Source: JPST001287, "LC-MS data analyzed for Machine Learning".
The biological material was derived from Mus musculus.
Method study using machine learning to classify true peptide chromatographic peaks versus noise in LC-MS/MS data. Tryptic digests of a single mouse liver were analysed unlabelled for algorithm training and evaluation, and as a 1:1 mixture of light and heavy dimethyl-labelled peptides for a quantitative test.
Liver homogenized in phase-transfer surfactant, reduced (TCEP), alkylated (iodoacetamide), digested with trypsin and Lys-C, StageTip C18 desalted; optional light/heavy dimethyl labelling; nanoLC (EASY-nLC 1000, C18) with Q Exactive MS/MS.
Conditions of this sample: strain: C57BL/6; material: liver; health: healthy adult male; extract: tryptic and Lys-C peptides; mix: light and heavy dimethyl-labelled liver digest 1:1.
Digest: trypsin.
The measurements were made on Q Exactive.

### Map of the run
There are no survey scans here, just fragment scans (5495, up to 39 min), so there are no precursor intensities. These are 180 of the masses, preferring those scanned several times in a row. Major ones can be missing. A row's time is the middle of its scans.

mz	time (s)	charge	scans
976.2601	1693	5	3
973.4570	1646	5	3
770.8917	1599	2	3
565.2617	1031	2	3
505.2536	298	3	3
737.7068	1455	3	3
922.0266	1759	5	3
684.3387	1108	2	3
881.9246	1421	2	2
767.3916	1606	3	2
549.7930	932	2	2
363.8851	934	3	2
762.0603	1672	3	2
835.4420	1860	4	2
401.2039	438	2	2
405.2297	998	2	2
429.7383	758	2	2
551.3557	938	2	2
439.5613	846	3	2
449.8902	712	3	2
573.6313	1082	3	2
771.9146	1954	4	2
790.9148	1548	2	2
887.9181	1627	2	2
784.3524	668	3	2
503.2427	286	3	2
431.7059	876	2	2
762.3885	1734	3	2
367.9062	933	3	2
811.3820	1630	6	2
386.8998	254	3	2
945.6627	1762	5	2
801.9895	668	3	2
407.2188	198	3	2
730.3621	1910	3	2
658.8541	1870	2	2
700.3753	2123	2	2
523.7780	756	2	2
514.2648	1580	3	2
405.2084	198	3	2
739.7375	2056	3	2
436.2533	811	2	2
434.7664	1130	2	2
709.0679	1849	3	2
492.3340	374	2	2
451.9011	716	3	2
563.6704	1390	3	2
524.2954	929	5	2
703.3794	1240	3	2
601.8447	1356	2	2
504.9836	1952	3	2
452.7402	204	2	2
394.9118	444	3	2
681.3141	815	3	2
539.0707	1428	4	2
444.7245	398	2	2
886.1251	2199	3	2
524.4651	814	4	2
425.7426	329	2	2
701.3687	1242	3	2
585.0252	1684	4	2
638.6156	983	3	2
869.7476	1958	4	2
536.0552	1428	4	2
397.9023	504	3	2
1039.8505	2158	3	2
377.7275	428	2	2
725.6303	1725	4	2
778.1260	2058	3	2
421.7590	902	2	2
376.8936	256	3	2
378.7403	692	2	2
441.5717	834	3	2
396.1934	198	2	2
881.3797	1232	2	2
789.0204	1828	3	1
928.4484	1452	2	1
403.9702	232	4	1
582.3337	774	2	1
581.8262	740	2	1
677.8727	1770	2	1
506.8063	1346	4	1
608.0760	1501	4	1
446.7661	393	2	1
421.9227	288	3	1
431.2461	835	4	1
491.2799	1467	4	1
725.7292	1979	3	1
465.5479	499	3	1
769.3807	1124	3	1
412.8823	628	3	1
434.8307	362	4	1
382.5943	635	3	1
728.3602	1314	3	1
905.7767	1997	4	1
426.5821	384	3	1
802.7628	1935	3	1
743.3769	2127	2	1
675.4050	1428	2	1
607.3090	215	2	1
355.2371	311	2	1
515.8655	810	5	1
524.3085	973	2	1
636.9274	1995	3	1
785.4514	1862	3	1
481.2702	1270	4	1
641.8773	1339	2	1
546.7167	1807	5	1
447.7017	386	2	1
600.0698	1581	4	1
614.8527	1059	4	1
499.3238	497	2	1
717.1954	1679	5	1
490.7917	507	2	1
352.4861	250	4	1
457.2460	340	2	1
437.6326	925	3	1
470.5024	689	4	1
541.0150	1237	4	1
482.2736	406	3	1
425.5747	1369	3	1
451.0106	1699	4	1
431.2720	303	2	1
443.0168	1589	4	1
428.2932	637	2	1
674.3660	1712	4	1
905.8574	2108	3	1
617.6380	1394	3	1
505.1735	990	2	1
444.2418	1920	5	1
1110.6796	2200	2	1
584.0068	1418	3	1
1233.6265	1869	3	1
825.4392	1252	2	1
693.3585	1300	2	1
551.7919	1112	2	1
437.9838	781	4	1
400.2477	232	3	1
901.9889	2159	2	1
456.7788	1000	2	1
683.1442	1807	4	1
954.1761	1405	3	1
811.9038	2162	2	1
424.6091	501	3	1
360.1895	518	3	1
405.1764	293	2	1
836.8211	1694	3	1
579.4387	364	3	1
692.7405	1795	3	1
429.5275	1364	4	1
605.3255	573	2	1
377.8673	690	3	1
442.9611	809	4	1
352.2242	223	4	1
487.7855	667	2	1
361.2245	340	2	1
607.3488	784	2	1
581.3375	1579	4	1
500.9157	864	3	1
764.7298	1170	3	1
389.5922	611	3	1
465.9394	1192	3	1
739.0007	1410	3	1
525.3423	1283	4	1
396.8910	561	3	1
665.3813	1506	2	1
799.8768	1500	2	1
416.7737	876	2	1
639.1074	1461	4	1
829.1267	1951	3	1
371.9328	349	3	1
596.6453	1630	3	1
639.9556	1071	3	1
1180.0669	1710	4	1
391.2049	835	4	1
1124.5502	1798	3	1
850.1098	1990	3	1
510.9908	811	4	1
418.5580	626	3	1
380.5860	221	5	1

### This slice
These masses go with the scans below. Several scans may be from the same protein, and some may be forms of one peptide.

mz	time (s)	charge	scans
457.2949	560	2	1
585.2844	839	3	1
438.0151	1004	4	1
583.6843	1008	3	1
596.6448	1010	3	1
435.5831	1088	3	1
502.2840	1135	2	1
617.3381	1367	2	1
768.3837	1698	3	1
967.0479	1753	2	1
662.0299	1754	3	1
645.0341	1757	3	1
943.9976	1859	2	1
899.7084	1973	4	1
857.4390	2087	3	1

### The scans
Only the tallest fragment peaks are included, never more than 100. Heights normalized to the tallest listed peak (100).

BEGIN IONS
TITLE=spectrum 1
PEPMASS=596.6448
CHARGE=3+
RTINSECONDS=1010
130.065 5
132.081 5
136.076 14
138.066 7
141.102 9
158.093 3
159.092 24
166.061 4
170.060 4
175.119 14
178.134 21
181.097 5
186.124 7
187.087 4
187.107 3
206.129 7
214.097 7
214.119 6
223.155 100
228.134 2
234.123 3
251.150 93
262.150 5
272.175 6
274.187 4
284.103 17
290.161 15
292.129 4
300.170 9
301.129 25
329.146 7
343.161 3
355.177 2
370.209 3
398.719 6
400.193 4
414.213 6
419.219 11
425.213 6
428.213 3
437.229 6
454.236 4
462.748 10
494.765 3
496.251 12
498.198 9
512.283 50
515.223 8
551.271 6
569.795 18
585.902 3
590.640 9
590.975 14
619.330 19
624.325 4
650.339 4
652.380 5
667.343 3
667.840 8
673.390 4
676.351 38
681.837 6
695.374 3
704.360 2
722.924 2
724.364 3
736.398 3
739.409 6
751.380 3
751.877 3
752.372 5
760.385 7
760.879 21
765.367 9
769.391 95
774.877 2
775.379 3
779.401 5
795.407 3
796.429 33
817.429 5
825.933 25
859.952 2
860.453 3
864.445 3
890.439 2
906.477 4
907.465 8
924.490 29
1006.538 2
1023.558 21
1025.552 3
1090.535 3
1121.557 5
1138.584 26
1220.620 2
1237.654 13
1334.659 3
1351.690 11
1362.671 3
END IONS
Fragment matches: y1 +R = 175.119, y2 +S = 262.150, y3 +Y = 425.213, y4 +A = 496.251, y5 +K[Dimethyl] = 652.380, y6 +S = 739.409, y6^2 = 370.209, y7 +G = 796.429, y7^2 = 398.719, y8 +Q = 924.490, y8^2 = 462.748, y9 +V = 1023.558, y9^2 = 512.283, y10 +D = 1138.584, y10^2 = 569.795, y11 +V = 1237.654, y11^2 = 619.330, y12 +N = 1351.690, y12^2 = 676.351, y13^2 +W = 769.391, y14^2 +L = 825.933, b2 +HL = 251.150, b3 +W = 437.229, b4 +N = 551.271, b5 +V = 650.339, b6 +D = 765.367, y1-NH3 = 158.093, y7-NH3 = 779.401, y8-H2O = 906.477, y8-NH3 = 907.465, y8-NH3^2 = 454.236, y9-NH3 = 1006.538, y10-NH3 = 1121.557, y11-NH3 = 1220.620, y12-NH3 = 1334.659, y12-H2O^2 = 667.343, y12-NH3^2 = 667.840, y13-H2O^2 = 760.385, y13-NH3^2 = 760.879, b3-H2O = 419.219, a2 = 223.155, parent-H2O^3 = 590.640, internal NV-CO = 186.124, internal NV = 214.119, internal VQ = 228.134, internal LW-CO = 272.175, internal LW = 300.170, internal WN = 301.129, internal NVD = 329.146, internal DVQ = 343.161, internal LWN = 414.213, internal NVDV = 428.213, internal WNVD = 515.223, immonium Y = 136.076, immonium W = 159.092, parent-H2O^3 isotope = 590.975
Suggested sequence: HLWNVDVQGSK[Dimethyl]AYSR [highly likely]
Protein: Argininosuccinate lyase (Asl, Q91YI0)

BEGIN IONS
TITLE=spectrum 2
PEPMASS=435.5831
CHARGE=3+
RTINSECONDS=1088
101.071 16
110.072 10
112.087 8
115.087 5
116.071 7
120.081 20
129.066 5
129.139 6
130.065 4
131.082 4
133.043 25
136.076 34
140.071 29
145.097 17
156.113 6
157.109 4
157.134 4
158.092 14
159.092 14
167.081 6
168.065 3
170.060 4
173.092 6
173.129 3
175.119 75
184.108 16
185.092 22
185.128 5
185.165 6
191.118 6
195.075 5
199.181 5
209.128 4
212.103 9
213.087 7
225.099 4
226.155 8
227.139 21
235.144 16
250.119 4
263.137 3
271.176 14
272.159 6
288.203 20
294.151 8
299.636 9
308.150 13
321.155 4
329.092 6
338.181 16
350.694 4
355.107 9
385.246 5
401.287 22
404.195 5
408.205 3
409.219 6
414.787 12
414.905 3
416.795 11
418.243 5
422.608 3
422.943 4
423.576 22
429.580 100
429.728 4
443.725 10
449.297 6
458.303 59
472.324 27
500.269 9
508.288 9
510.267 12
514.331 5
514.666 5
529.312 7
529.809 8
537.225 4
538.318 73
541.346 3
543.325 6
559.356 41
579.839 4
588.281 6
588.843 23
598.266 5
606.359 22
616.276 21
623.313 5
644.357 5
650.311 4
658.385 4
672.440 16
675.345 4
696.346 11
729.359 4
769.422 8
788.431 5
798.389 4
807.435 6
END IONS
Fragment matches: y1 +R = 175.119, y2 +L = 288.203, y3 +L = 401.287, y4 +A = 472.324, y5 +S = 559.356, y6 +L = 672.440, y7^2 +K[Dimethyl] = 414.787, y8^2 +S = 458.303, y9^2 +C[Carbamidomethyl] = 538.318, y10^2 +T = 588.843, y1-H2O = 157.109, y1-NH3 = 158.092, y2-NH3 = 271.176, y5-H2O = 541.346, y8-H2O^2 = 449.297, y9-H2O^2 = 529.312, y9-NH3^2 = 529.809, y10-H2O^2 = 579.839, b2-H2O = 212.103, b2-NH3 = 213.087, b5-NH3 = 616.276, b5-H2O^2 = 308.150, b6-NH3 = 729.359, b7-H2O^2 = 408.205, b8-H2O^2 = 443.725, b9-H2O^2 = 500.269, a1 = 101.071, parent-H2O^3 = 429.580, internal AL-CO = 157.134, internal AL = 185.128, internal LSA = 272.159, internal LSAL = 385.246, internal C[Carbamidomethyl]SK[Dimethyl] = 404.195, immonium R-NH3 = 112.087, immonium C(cam) = 133.043
Suggested sequence: QTC[Carbamidomethyl]SK[Dimethyl]LSALLR [highly likely]
Protein: Argininosuccinate lyase (Asl, Q91YI0)

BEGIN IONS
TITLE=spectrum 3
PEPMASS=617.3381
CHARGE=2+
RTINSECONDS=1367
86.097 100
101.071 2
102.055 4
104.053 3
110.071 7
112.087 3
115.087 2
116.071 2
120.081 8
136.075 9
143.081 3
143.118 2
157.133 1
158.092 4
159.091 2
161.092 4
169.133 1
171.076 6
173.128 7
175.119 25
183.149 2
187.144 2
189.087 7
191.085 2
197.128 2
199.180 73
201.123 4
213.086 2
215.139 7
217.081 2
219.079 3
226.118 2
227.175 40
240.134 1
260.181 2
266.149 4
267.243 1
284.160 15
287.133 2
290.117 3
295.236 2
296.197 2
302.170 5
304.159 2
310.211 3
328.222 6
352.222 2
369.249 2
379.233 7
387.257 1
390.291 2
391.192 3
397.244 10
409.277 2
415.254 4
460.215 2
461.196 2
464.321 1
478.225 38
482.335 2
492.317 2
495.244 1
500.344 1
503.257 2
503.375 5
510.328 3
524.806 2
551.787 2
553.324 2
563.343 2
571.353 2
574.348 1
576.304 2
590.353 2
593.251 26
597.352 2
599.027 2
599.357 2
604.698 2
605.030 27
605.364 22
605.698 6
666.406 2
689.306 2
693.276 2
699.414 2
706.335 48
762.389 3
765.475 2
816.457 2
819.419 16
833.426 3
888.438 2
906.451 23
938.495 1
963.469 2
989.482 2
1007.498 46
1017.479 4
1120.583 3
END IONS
Fragment matches: y1 +R = 175.119, y2 +E = 304.159, y3 +S = 391.192, y4 +S = 478.225, y5 +D = 593.251, y6 +L = 706.335, y7 +I = 819.419, y8 +S = 906.451, y9 +T = 1007.498, y10 +L = 1120.583, b2 +LL = 227.175, b3 +T = 328.222, b4 +S = 415.254, y1-NH3 = 158.092, y2-NH3 = 287.133, y4-H2O = 460.215, y4-NH3 = 461.196, y6-NH3 = 689.306, y8-H2O = 888.438, y9-H2O = 989.482, y9-H2O^2 = 495.244, y10-H2O^2 = 551.787, b3-H2O = 310.211, b4-H2O = 397.244, b5-H2O = 510.328, a2 = 199.180, a4 = 387.257, internal TS-CO = 161.092, internal TS-H2O = 171.076, internal SI-CO = 173.128, internal LT-CO = 187.144, internal TS = 189.087, internal LT-H2O = 197.128, internal SI = 201.123, internal LT = 215.139, internal SE = 217.081, internal LTS-H2O = 284.160, internal LTS = 302.170, immonium L/I = 86.097, immonium E = 102.055, immonium R-NH3 = 112.087
Suggested sequence: LLTSILDSSER [almost certain]
Protein: Kynureninase (Kynu, Q9CXF0)

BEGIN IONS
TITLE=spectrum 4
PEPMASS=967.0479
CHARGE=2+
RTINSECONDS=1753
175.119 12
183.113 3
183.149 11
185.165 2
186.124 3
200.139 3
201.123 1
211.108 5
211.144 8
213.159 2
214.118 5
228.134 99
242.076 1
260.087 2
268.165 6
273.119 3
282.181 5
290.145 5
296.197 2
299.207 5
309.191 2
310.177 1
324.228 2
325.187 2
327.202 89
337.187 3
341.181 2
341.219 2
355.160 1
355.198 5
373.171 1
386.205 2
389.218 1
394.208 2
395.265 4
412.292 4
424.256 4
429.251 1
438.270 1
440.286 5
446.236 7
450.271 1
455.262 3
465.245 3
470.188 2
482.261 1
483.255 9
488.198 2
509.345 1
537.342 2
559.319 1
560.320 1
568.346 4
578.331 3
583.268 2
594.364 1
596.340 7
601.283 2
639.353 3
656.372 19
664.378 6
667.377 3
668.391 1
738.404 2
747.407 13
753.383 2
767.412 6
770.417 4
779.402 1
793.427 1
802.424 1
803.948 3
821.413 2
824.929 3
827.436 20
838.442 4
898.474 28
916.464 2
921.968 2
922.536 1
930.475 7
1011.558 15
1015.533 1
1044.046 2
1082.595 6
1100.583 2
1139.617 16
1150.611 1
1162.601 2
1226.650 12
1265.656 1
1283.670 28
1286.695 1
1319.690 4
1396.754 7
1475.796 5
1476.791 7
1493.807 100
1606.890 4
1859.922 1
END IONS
Fragment matches: y1 +R = 175.119, y2 +D = 290.145, y3 +V = 389.218, y4 +G = 446.236, y5 +L = 559.319, y6 +P = 656.372, y7 +N = 770.417, y8 +G = 827.436, y9 +A = 898.474, y10 +I = 1011.558, y11 +A = 1082.595, y12 +G = 1139.617, y13 +S = 1226.650, y14 +G = 1283.670, y15 +L = 1396.754, y16 +P = 1493.807, y16^2 = 747.407, y17 +L = 1606.890, y17^2 = 803.948, b2 +IN = 228.134, b3 +V = 327.202, b4 +L = 440.286, b5 +P = 537.342, b10 = 922.536, y2-NH3 = 273.119, y7-NH3 = 753.383, y14-H2O = 1265.656, y16-H2O = 1475.796, y16-NH3 = 1476.791, y16-H2O^2 = 738.404, b2-NH3 = 211.108, b3-H2O = 309.191, b3-NH3 = 310.177, a2 = 200.139, a3 = 299.207, a4 = 412.292, a5 = 509.345, internal LP-CO = 183.149, internal VL-CO = 185.165, internal NV-CO = 186.124, internal LP = 211.144, internal VL = 213.159, internal NV = 214.118, internal PLG = 268.165, internal LPL = 324.228, internal NPL = 325.187, internal PLGS = 355.198, internal NVLP = 424.256, internal PLGVD = 482.261, internal PLGSGA = 483.255
Suggested sequence: INVLPLGSGAIAGNPLGVDR [almost certain]
Protein: Argininosuccinate lyase (Asl, Q91YI0)

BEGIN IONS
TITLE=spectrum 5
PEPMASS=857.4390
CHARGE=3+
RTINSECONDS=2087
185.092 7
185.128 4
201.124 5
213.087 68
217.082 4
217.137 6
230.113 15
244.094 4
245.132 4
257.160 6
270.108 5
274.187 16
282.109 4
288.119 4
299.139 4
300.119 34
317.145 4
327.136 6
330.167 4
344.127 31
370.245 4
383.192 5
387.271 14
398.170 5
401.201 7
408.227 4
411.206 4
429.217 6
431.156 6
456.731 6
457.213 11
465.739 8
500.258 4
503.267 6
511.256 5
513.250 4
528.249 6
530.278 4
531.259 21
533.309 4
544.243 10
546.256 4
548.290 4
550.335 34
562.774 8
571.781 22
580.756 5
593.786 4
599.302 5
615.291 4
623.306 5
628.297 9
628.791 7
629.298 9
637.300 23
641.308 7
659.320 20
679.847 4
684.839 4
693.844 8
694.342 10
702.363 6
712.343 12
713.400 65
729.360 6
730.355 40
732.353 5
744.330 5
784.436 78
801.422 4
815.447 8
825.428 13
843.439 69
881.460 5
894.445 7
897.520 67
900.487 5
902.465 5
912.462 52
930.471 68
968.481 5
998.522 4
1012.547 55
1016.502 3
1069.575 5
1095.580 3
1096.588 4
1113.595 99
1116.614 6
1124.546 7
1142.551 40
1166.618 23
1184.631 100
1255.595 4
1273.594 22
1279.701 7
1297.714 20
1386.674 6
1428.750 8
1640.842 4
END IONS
Fragment matches: y2 +VR = 274.187, y3 +L = 387.271, y4 +Y = 550.335, y5 +Y = 713.400, y6 +A = 784.436, y7 +L = 897.520, y8 +D = 1012.547, y9 +T = 1113.595, y10 +A = 1184.631, y11 +L = 1297.714, y12 +M = 1428.750, y14 +PD = 1640.842, b2 +EN = 244.094, b4 +MK[Dimethyl] = 531.259, b5 +Q = 659.320, b5^2 = 330.167, b6 +A = 730.355, b7 +L = 843.439, b8 +S = 930.471, b8^2 = 465.739, b10 +PD = 1142.551, b10^2 = 571.781, b11 +M = 1273.594, b11^2 = 637.300, b12 +L = 1386.674, b12^2 = 693.844, b13^2 +A = 729.360, y2-NH3 = 257.160, y3-NH3 = 370.245, y4-NH3 = 533.309, y9-H2O = 1095.580, y9-H2O^2 = 548.290, y10-H2O = 1166.618, y11-H2O = 1279.701, b4-H2O = 513.250, b5-H2O = 641.308, b6-H2O = 712.343, b7-H2O = 825.428, b8-H2O = 912.462, b8-H2O^2 = 456.731, b10-H2O = 1124.546, b10-H2O^2 = 562.774, b11-H2O^2 = 628.297, b11-NH3^2 = 628.791, b12-H2O^2 = 684.839, a4 = 503.267, a6 = 702.363, a7 = 815.447, internal SP = 185.092, internal AL = 185.128, internal LS = 201.124, internal PD = 213.087, internal TD = 217.082, internal ML-CO = 217.137, internal ML = 245.132, internal ATD-H2O = 270.108, internal SPD-H2O = 282.109, internal ATD = 288.119, internal YY-CO = 299.139, internal SPD = 300.119, internal YY = 327.136, internal PDM = 344.127, internal AYY = 398.170, internal LATD = 401.201, internal PDML = 457.213, internal LAYY = 511.256, internal PDMLA = 528.249, internal NMK[Dimethyl]Q = 530.278, internal PDMLAT = 629.298, b12^2 isotope = 694.342, y9-H2O isotope = 1096.588
Suggested sequence: ENMK[Dimethyl]QALSPDMLATDLAYYLVR [highly likely]
Protein: Argininosuccinate lyase (Asl, Q91YI0)

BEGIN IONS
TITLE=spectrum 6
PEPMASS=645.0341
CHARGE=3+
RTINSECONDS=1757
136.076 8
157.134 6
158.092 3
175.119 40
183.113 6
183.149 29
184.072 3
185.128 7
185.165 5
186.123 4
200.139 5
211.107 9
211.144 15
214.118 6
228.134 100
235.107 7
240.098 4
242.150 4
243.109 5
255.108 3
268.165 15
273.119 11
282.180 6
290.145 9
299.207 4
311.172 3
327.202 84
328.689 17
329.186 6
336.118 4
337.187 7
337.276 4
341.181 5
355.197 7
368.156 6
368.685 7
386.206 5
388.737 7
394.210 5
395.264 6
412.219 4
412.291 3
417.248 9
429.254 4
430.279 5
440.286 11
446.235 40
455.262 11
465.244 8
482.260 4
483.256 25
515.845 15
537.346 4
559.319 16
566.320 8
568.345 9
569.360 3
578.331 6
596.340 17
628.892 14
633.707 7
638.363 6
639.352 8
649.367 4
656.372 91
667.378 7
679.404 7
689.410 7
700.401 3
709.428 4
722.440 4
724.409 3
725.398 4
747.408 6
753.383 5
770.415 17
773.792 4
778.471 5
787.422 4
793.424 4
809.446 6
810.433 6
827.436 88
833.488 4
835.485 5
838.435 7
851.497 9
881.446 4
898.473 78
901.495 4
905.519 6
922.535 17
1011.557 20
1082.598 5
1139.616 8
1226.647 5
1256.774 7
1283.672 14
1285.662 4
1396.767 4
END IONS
Same neutral mass as scan 4, in a different charge state and at about the same time. Recurring here: scan 4's y8, y9, y10, y11, y12, y13, y14 and y16^2.
Fragment matches: y1 +R = 175.119, y2 +D = 290.145, y4 +GV = 446.235, y5 +L = 559.319, y6 +P = 656.372, y6^2 = 328.689, y7 +N = 770.415, y8 +G = 827.436, y9 +A = 898.473, y10 +I = 1011.557, y11 +A = 1082.598, y12 +G = 1139.616, y13 +S = 1226.647, y14 +G = 1283.672, y16^2 +PL = 747.408, b2 +IN = 228.134, b3 +V = 327.202, b4 +L = 440.286, b9 = 851.497, b10 +A = 922.535, y1-NH3 = 158.092, y2-NH3 = 273.119, y6-H2O = 638.363, y7-NH3 = 753.383, y9-NH3 = 881.446, y19-H2O^2 = 901.495, b2-NH3 = 211.107, b9-H2O = 833.488, a2 = 200.139, a3 = 299.207, a4 = 412.291, parent-NH3^3 = 639.352, internal AI-CO = 157.134, internal LP-CO = 183.149, internal AI = 185.128, internal NV-CO = 186.123, internal LP = 211.144, internal NV = 214.118, internal GAI = 242.150, internal AGN = 243.109, internal PLG = 268.165, internal PLGS = 355.197, internal PLGSG = 412.219, internal PLGVD = 482.260, internal PLGSGA = 483.256
Suggested sequence: INVLPLGSGAIAGNPLGVDR [almost certain]
Protein: Argininosuccinate lyase (Asl, Q91YI0)

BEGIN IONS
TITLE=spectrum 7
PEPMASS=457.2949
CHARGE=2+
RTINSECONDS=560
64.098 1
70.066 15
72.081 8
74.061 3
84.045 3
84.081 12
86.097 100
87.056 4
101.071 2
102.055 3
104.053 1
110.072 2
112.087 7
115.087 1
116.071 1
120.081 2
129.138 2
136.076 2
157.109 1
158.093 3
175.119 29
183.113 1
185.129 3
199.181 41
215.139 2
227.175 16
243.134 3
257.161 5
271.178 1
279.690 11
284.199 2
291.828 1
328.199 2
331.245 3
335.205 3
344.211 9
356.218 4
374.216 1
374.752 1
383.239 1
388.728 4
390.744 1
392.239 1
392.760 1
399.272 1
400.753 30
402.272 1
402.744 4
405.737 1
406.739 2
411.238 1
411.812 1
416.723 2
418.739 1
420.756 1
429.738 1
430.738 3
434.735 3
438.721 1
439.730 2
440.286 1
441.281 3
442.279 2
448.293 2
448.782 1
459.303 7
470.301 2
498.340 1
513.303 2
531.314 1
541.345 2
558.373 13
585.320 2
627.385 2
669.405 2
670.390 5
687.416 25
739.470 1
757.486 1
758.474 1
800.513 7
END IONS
Fragment matches: y1 +R = 175.119, y2 +K[Dimethyl] = 331.245, y3 +Q = 459.303, y4 +V = 558.373, y4^2 = 279.690, y5 +E = 687.416, y5^2 = 344.211, y6^2 +L = 400.753, b2 +LL = 227.175, b3 +E = 356.218, b6 +VQK[Dimethyl] = 739.470, y1-H2O = 157.109, y1-NH3 = 158.093, y3-NH3 = 442.279, y4-NH3 = 541.345, y4-NH3^2 = 271.178, y5-H2O = 669.405, y5-NH3 = 670.390, y5-H2O^2 = 335.205, y6-NH3^2 = 392.239, a2 = 199.181, parent-H2O^2 = 448.293, parent-NH3^2 = 448.782, internal LE-CO = 215.139, internal LE = 243.134, internal EVQK[Dimethyl] = 513.303, immonium V = 72.081, immonium E-H2O = 84.045, immonium L/I = 86.097, immonium Q = 101.071, immonium E = 102.055, immonium R-NH3 = 112.087
Suggested sequence: LLEVQK[Dimethyl]R [highly likely]
Protein: Argininosuccinate lyase (Asl, Q91YI0)

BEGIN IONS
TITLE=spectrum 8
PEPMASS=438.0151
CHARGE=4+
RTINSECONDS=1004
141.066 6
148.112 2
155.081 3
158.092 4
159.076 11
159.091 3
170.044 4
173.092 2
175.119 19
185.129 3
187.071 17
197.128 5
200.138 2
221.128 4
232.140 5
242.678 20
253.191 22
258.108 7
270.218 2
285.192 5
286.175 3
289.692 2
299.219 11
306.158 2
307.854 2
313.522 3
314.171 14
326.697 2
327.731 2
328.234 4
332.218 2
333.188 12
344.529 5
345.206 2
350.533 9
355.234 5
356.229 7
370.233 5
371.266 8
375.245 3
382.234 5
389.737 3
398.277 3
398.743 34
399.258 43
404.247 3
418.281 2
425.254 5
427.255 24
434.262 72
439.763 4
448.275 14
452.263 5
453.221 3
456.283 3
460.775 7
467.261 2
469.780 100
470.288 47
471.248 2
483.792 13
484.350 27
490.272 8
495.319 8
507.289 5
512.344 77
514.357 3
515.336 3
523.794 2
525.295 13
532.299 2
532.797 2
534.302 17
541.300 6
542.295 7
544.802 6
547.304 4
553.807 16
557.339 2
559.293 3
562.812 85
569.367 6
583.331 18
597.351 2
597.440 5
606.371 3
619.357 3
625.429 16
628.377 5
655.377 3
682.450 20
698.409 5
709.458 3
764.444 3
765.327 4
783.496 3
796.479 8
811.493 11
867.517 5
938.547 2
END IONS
Fragment matches: y1 +R = 175.119, y2 +G = 232.140, y3 +T = 333.188, y5 +LH = 583.331, y6^2 +K[Dimethyl] = 370.233, y7 +G = 796.479, y7^2 = 398.743, y8 +A = 867.517, y8^2 = 434.262, y9 +A = 938.547, y9^2 = 469.780, y9^3 = 313.522, y10^2 +E = 534.302, y11^2 +G = 562.812, y12^2 +I = 619.357, b2 +LK[Dimethyl] = 270.218, b3 +E = 399.258, b4 +L = 512.344, b5 +I = 625.429, b6 +G = 682.450, b7 +E = 811.493, y1-NH3 = 158.092, y4-NH3 = 453.221, y7-H2O^2 = 389.737, y8-H2O^2 = 425.254, y9-H2O^2 = 460.775, y10-H2O^2 = 525.295, y11-H2O^2 = 553.807, b2-NH3 = 253.191, b3-NH3 = 382.234, b4-NH3 = 495.319, a3 = 371.266, a4 = 484.350, a7 = 783.496, internal TG-H2O = 141.066, internal TG = 159.076, internal GE = 187.071, internal GEA = 258.108, internal AGK[Dimethyl] = 285.192, internal K[Dimethyl]E = 286.175, internal AAGK[Dimethyl] = 356.229, internal AGK[Dimethyl]L = 398.277
Suggested sequence: LK[Dimethyl]ELIGEAAGK[Dimethyl]LHTGR [highly likely]
Protein: Argininosuccinate lyase (Asl, Q91YI0)

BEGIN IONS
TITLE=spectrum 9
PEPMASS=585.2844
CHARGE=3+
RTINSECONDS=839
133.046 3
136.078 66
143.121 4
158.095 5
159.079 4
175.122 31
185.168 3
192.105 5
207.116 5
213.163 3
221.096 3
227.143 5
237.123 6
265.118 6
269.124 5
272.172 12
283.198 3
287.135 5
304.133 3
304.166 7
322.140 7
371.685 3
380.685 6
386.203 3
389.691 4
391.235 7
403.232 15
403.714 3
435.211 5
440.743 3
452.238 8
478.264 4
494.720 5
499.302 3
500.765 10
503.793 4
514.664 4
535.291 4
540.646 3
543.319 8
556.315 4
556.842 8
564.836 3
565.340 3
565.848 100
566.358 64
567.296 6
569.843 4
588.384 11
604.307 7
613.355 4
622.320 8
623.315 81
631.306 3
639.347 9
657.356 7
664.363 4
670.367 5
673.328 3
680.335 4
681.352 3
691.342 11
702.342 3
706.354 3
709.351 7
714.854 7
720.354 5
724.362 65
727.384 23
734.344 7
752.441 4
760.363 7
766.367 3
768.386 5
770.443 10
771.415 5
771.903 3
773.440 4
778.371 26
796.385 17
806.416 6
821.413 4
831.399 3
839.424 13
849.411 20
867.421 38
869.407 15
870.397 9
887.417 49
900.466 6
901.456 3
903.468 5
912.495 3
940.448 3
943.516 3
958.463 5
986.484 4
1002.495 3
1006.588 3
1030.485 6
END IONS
Fragment matches: y1 +R = 175.122, y2 +E = 304.166, y3 +V = 403.232, y5 +GY = 623.315, y6 +T = 724.362, y7 +Y = 887.417, y8 +A = 958.463, b3 +FSK[Dimethyl] = 391.235, b4 +S = 478.264, b5 +G = 535.291, b6 +S = 622.320, b7 +S = 709.351, b8 +S = 796.385, b9 +A = 867.421, b10 +Y = 1030.485, y1-NH3 = 158.095, y2-NH3 = 287.135, y3-NH3 = 386.203, y6-H2O = 706.354, y7-H2O = 869.407, y7-NH3 = 870.397, y7-H2O^2 = 435.211, y8-H2O = 940.448, b6-H2O = 604.307, b7-H2O = 691.342, b8-H2O = 778.371, b8-H2O^2 = 389.691, b9-H2O = 849.411, a2 = 207.116, a8 = 768.386, a9 = 839.424, a10 = 1002.495, internal YT-CO = 237.123, internal YT = 265.118, internal SAY = 322.140, immonium Y = 136.078
Suggested sequence: FSK[Dimethyl]SGSSSAYTGYVER [highly likely]
Protein: Microsomal triglyceride transfer protein large subunit (Mttp, O08601)

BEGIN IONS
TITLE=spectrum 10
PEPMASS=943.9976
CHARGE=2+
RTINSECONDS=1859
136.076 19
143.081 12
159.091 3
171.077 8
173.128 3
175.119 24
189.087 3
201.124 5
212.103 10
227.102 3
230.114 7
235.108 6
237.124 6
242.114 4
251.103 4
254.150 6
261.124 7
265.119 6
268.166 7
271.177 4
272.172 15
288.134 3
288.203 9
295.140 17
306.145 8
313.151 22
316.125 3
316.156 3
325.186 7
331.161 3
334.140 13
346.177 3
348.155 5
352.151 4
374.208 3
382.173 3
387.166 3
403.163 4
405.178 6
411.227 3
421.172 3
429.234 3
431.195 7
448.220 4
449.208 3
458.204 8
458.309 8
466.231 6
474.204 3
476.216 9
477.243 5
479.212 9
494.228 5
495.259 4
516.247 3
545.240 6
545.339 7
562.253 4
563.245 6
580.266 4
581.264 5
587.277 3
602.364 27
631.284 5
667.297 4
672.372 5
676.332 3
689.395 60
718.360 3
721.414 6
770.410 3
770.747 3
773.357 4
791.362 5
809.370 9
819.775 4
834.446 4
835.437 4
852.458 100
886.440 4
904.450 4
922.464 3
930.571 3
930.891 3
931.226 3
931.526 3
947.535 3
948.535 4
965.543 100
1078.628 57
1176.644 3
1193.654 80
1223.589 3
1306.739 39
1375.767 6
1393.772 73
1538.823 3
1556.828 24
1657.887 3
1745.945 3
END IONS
Fragment matches: y1 +R = 175.119, y2 +L = 288.203, y4 +GI = 458.309, y5 +S = 545.339, y6 +G = 602.364, y7 +S = 689.395, y8 +Y = 852.458, y9 +L = 965.543, y10 +I = 1078.628, y11 +D = 1193.654, y12 +L = 1306.739, y13 +S = 1393.772, y14 +Y = 1556.828, y15 +T = 1657.887, b2 +AA = 143.081, b3 +S = 230.114, b4 +T = 331.161, b5 +Y = 494.228, b8 +SLD = 809.370, y2-NH3 = 271.177, y7-NH3 = 672.372, y8-H2O = 834.446, y8-NH3 = 835.437, y9-H2O = 947.535, y13-H2O = 1375.767, y14-H2O = 1538.823, y14-NH3^2 = 770.410, b3-H2O = 212.103, b4-H2O = 313.151, b5-H2O = 476.216, b6-H2O = 563.245, b7-H2O = 676.332, b8-H2O = 791.362, b9-H2O = 904.450, a5 = 466.231, internal ST-H2O = 171.077, internal SL-CO = 173.128, internal ST = 189.087, internal SL = 201.124, internal TY-CO = 237.124, internal YS = 251.103, internal TY = 265.119, internal STY-H2O = 334.140, internal STY = 352.151, internal SLDI = 429.234, internal YSLD = 479.212, immonium Y = 136.076, y9-H2O isotope = 948.535
Suggested sequence: AASTYSLDILYSGSGILR [almost certain]
Protein: Microsomal triglyceride transfer protein large subunit (Mttp, O08601)

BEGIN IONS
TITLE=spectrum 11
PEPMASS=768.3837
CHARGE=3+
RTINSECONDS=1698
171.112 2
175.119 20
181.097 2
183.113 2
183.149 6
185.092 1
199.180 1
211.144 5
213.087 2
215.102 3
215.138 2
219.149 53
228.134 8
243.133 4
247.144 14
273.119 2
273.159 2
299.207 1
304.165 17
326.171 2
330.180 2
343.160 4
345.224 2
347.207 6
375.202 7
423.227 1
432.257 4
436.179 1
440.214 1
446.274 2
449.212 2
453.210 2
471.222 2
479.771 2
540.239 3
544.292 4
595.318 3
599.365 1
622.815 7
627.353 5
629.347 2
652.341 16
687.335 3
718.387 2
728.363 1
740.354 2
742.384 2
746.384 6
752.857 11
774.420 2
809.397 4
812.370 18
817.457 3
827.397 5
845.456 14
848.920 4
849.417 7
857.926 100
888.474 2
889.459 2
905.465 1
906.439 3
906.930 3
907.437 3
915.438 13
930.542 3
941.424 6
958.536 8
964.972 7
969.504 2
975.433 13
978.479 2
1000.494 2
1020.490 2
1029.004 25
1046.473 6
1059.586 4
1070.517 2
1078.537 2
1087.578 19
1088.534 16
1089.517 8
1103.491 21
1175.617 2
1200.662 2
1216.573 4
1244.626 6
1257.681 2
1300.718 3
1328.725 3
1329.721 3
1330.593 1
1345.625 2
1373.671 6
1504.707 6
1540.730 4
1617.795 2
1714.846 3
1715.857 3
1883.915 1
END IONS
Fragment matches: y1 +R = 175.119, y3 +YD = 453.210, y4 +S = 540.239, y6 +SI = 740.354, y7 +S = 827.397, y8 +N = 941.424, y8^2 = 471.222, y10 +K[Dimethyl]F = 1244.626, y10^2 = 622.815, y11 +E = 1373.671, y11^2 = 687.335, y12 +M = 1504.707, y12^2 = 752.857, y13 +I = 1617.795, y13^2 = 809.397, y14 +P = 1714.846, y14^2 = 857.926, y15^2 +D = 915.438, y16^2 +V = 964.972, y17^2 +A = 1000.494, y18^2 +G = 1029.004, y19^2 +V = 1078.537, b2 +FV = 247.144, b3 +G = 304.165, b4 +A = 375.202, y2-NH3 = 273.119, y3-NH3 = 436.179, y14-H2O^2 = 848.920, y14-NH3^2 = 849.417, y15-H2O^2 = 906.439, y15-NH3^2 = 906.930, y18-NH3^2 = 1020.490, a2 = 219.149, a4 = 347.207, internal AV = 171.112, internal PI-CO = 183.149, internal DP-CO = 185.092, internal PI = 211.144, internal DP = 213.087, internal VD = 215.102, internal VGA = 228.134, internal DPI = 326.171, internal GAVD = 343.160, internal PIMEK[Dimethyl] = 627.353, internal PIMEK[Dimethyl]F = 774.420, y15-NH3^2 isotope = 907.437, y14 isotope = 1715.857
Suggested sequence: FVGAVDPIMEK[Dimethyl]FNSSISYDR [highly likely]
Protein: Argininosuccinate lyase (Asl, Q91YI0)

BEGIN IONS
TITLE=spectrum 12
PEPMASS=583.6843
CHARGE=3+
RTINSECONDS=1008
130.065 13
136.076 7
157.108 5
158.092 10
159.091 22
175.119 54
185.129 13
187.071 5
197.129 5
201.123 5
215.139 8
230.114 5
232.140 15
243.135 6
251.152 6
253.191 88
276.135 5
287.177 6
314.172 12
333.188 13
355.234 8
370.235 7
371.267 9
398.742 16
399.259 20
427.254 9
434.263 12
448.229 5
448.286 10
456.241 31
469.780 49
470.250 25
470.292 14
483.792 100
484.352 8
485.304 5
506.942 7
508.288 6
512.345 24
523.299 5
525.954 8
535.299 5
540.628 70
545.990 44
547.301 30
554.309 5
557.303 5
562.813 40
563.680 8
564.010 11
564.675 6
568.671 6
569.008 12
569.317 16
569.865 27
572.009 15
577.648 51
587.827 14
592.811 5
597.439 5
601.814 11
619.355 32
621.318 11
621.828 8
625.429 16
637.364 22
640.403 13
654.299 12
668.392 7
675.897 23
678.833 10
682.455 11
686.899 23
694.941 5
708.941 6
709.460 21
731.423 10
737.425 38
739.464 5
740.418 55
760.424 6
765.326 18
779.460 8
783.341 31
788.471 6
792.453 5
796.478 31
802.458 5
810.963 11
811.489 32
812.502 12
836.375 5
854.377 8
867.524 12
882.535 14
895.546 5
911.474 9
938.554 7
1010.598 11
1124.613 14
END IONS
Same neutral mass as scan 8, at another charge and at about the same time. Recurring here: that scan's y7, y7^2, y8, y8^2, y9, y9^2, y11^2 and y12^2.
Fragment matches: y1 +R = 175.119, y2 +G = 232.140, y3 +T = 333.188, y4 +H = 470.250, y6 +K[Dimethyl]L = 739.464, y6^2 = 370.235, y7 +G = 796.478, y7^2 = 398.742, y8 +A = 867.524, y8^2 = 434.263, y9 +A = 938.554, y9^2 = 469.780, y11 +GE = 1124.613, y11^2 = 562.813, y12^2 +I = 619.355, y13^2 +L = 675.897, y14^2 +E = 740.418, y15^3 +K[Dimethyl] = 545.990, b3 +LK[Dimethyl]E = 399.259, b4 +L = 512.345, b5 +I = 625.429, b6 +G = 682.455, b7 +E = 811.489, b8 +A = 882.535, b10 +AG = 1010.598, b12^2 +K[Dimethyl]L = 640.403, b13^2 +H = 708.941, y1-H2O = 157.108, y1-NH3 = 158.092, y7-NH3 = 779.460, y11-NH3^2 = 554.309, y14-H2O^2 = 731.423, b2-NH3 = 253.191, a3 = 371.267, a4 = 484.352, a5 = 597.439, internal GE = 187.071, internal EL-CO = 215.139, internal EL = 243.135, internal LH = 251.152
Suggested sequence: LK[Dimethyl]ELIGEAAGK[Dimethyl]LHTGR [highly likely]
Protein: Argininosuccinate lyase (Asl, Q91YI0)

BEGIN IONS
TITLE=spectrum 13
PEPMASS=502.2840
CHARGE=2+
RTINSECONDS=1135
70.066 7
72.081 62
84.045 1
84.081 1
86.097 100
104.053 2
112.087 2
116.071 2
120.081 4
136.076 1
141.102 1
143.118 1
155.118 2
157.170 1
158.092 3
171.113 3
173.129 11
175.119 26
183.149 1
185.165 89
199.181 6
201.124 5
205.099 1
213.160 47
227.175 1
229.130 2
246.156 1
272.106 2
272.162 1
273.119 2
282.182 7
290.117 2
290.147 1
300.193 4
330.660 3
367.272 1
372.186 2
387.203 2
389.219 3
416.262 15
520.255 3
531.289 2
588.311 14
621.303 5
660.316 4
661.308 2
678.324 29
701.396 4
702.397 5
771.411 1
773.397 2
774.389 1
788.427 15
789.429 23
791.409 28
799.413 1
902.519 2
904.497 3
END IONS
Fragment matches: y1 +R = 175.119, y2 +D = 290.147, y3 +V = 389.219, y4 +M = 520.255, y5 +T = 621.303, y6 +G = 678.324, y7 +I = 791.409, y8 +L = 904.497, b2 +VL = 213.160, y1-NH3 = 158.092, y2-NH3 = 273.119, y3-NH3 = 372.186, y6-H2O = 660.316, y6-H2O^2 = 330.660, y7-H2O = 773.397, y7-NH3 = 774.389, y7-H2O^2 = 387.203, a2 = 185.165, internal IG-CO = 143.118, internal IG = 171.113, internal LI-CO = 199.181, internal LI = 227.175, internal GTM-H2O = 272.106, internal IGT = 272.162, internal GTM = 290.117, immonium V = 72.081, immonium L/I = 86.097, immonium M = 104.053, immonium R-NH3 = 112.087
Suggested sequence: VLIGTMVDR [almost certain]
Protein: Argininosuccinate lyase (Asl, Q91YI0)
Another precursor seems to contribute: VLSIGDGIAR, charge 2, m/z 500.79; its peaks: y2 = 246.156, b3 = 300.193, y4 = 416.262, y5 = 531.289, y6 = 588.311, y7 = 701.396, y8 = 788.427

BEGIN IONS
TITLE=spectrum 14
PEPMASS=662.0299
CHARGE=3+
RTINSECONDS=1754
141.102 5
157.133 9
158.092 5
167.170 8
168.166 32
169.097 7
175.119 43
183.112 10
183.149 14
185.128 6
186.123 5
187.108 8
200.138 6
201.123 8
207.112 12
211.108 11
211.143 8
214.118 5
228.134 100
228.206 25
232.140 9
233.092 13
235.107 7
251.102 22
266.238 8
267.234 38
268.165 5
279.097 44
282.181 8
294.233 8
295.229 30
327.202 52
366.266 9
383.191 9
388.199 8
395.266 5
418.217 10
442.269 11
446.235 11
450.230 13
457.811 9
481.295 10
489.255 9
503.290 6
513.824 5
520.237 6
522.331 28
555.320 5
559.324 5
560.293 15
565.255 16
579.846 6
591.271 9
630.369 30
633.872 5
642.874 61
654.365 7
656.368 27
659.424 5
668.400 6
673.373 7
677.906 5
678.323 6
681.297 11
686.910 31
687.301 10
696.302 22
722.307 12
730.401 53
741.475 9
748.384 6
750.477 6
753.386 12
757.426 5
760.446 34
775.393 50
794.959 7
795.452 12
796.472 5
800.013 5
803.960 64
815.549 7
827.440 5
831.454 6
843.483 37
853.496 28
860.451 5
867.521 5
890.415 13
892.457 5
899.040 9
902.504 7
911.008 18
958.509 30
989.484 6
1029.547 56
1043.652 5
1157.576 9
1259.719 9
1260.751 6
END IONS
Fragment matches: y1 +R = 175.119, y4 +TLN = 503.290, y5 +K[Dimethyl] = 659.424, y6 +K[Dimethyl] = 815.549, y7^2 +V = 457.811, y8 +E = 1043.652, y8^2 = 522.331, y9^2 +D = 579.846, y10 +T = 1259.719, y10^2 = 630.369, y11^2 +I = 686.910, y12^2 +F = 760.446, y13^2 +S = 803.960, y14^2 +V = 853.496, y15^2 +D = 911.008, b2 +YD = 279.097, y1-NH3 = 158.092, y8-NH3^2 = 513.824, y11-H2O^2 = 677.906, y13-H2O^2 = 794.959, y13-NH3^2 = 795.452, y15-NH3^2 = 902.504, a2 = 251.102
Suggested sequence: YDVSFITDEVK[Dimethyl]K[Dimethyl]TLNR [highly likely]
Protein: Microsomal triglyceride transfer protein large subunit (Mttp, O08601)

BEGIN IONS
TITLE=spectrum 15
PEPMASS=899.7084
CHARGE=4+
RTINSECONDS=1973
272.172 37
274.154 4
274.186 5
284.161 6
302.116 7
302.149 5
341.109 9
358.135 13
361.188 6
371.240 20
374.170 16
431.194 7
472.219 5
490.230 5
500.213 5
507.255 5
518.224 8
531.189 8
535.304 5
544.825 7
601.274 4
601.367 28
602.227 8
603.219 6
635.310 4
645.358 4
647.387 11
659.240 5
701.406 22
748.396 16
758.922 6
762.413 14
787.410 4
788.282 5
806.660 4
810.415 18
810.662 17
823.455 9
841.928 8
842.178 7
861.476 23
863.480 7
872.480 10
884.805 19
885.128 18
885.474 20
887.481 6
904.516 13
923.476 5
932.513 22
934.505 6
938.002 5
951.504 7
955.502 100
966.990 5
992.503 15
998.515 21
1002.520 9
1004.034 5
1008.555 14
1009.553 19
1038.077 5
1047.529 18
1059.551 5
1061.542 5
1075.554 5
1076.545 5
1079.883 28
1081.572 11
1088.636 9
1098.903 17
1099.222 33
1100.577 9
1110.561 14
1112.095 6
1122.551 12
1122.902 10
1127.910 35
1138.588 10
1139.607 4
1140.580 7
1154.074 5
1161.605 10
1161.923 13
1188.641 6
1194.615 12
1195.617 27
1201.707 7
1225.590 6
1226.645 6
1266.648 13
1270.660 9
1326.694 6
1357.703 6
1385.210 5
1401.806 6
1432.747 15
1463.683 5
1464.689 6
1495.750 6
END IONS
Fragment matches: y5 = 507.255, y6 +Q = 635.310, y7 +L = 748.396, y8 +L = 861.476, y9 +A = 932.513, y10 +K[Dimethyl] = 1088.636, y10^2 = 544.825, y11 +L = 1201.707, y11^2 = 601.367, y13 +AE = 1401.806, y13^2 = 701.406, y14^2 +D = 758.922, y16^2 +VQ = 872.480, y18^2 +ME = 1002.520, y20^2 +SE = 1110.561, y21^2 +K[Dimethyl] = 1188.641, y23^2 +LY = 1326.694, y23^3 = 884.805, y25^2 +PD = 1432.747, y25^3 = 955.502, y26^3 +E = 998.515, y27^3 +F = 1047.529, y28^3 +P = 1079.883, y29^3 +G = 1098.903, y30^3 +S = 1127.910, y31^3 +T = 1161.605, b28^3 = 1059.551, y5-NH3 = 490.230, y16-H2O^2 = 863.480, b3-H2O = 284.161, internal GPF = 302.149, internal PFE = 374.170, internal GPFE = 431.194, internal PDLYK[Dimethyl] = 645.358
Suggested sequence: ITSGPFEPDLYK[Dimethyl]SEMEVQDAELK[Dimethyl]ALLQSSASR [highly likely]
Protein: Proliferation-associated protein 2G4 (Pa2g4, P50580)

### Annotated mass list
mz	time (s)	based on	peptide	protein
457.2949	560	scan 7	LLEVQK[Dimethyl]R	Asl
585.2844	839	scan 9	FSK[Dimethyl]SGSSSAYTGYVER	Mttp
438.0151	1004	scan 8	LK[Dimethyl]ELIGEAAGK[Dimethyl]LHTGR	Asl
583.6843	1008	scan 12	LK[Dimethyl]ELIGEAAGK[Dimethyl]LHTGR	Asl
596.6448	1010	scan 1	HLWNVDVQGSK[Dimethyl]AYSR	Asl
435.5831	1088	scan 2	QTC[Carbamidomethyl]SK[Dimethyl]LSALLR	Asl
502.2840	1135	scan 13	VLIGTMVDR	Asl
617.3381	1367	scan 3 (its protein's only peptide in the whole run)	LLTSILDSSER	Kynu (rests on one peptide)
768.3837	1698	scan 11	FVGAVDPIMEK[Dimethyl]FNSSISYDR	Asl
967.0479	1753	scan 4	INVLPLGSGAIAGNPLGVDR	Asl
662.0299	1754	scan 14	YDVSFITDEVK[Dimethyl]K[Dimethyl]TLNR	Mttp
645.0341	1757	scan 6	INVLPLGSGAIAGNPLGVDR	Asl
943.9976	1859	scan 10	AASTYSLDILYSGSGILR	Mttp
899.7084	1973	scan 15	ITSGPFEPDLYK[Dimethyl]SEMEVQDAELK[Dimethyl]ALLQSSASR	Pa2g4
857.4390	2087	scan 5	ENMK[Dimethyl]QALSPDMLATDLAYYLVR	Asl

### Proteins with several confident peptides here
- Scans 1, 2, 4, 5, 6, 7, 8, 11, 12 and 13: 8 peptides of Argininosuccinate lyase (Asl, Q91YI0). These scans cover residues 13-47, 96-111, 127-146, 187-213 and 358-379 of its 464 residues.
- Scans 9, 10 and 14: 3 peptides of Microsomal triglyceride transfer protein large subunit (Mttp, O08601). These scans cover residues 511-526, 607-622 and 626-643 of its 894 residues.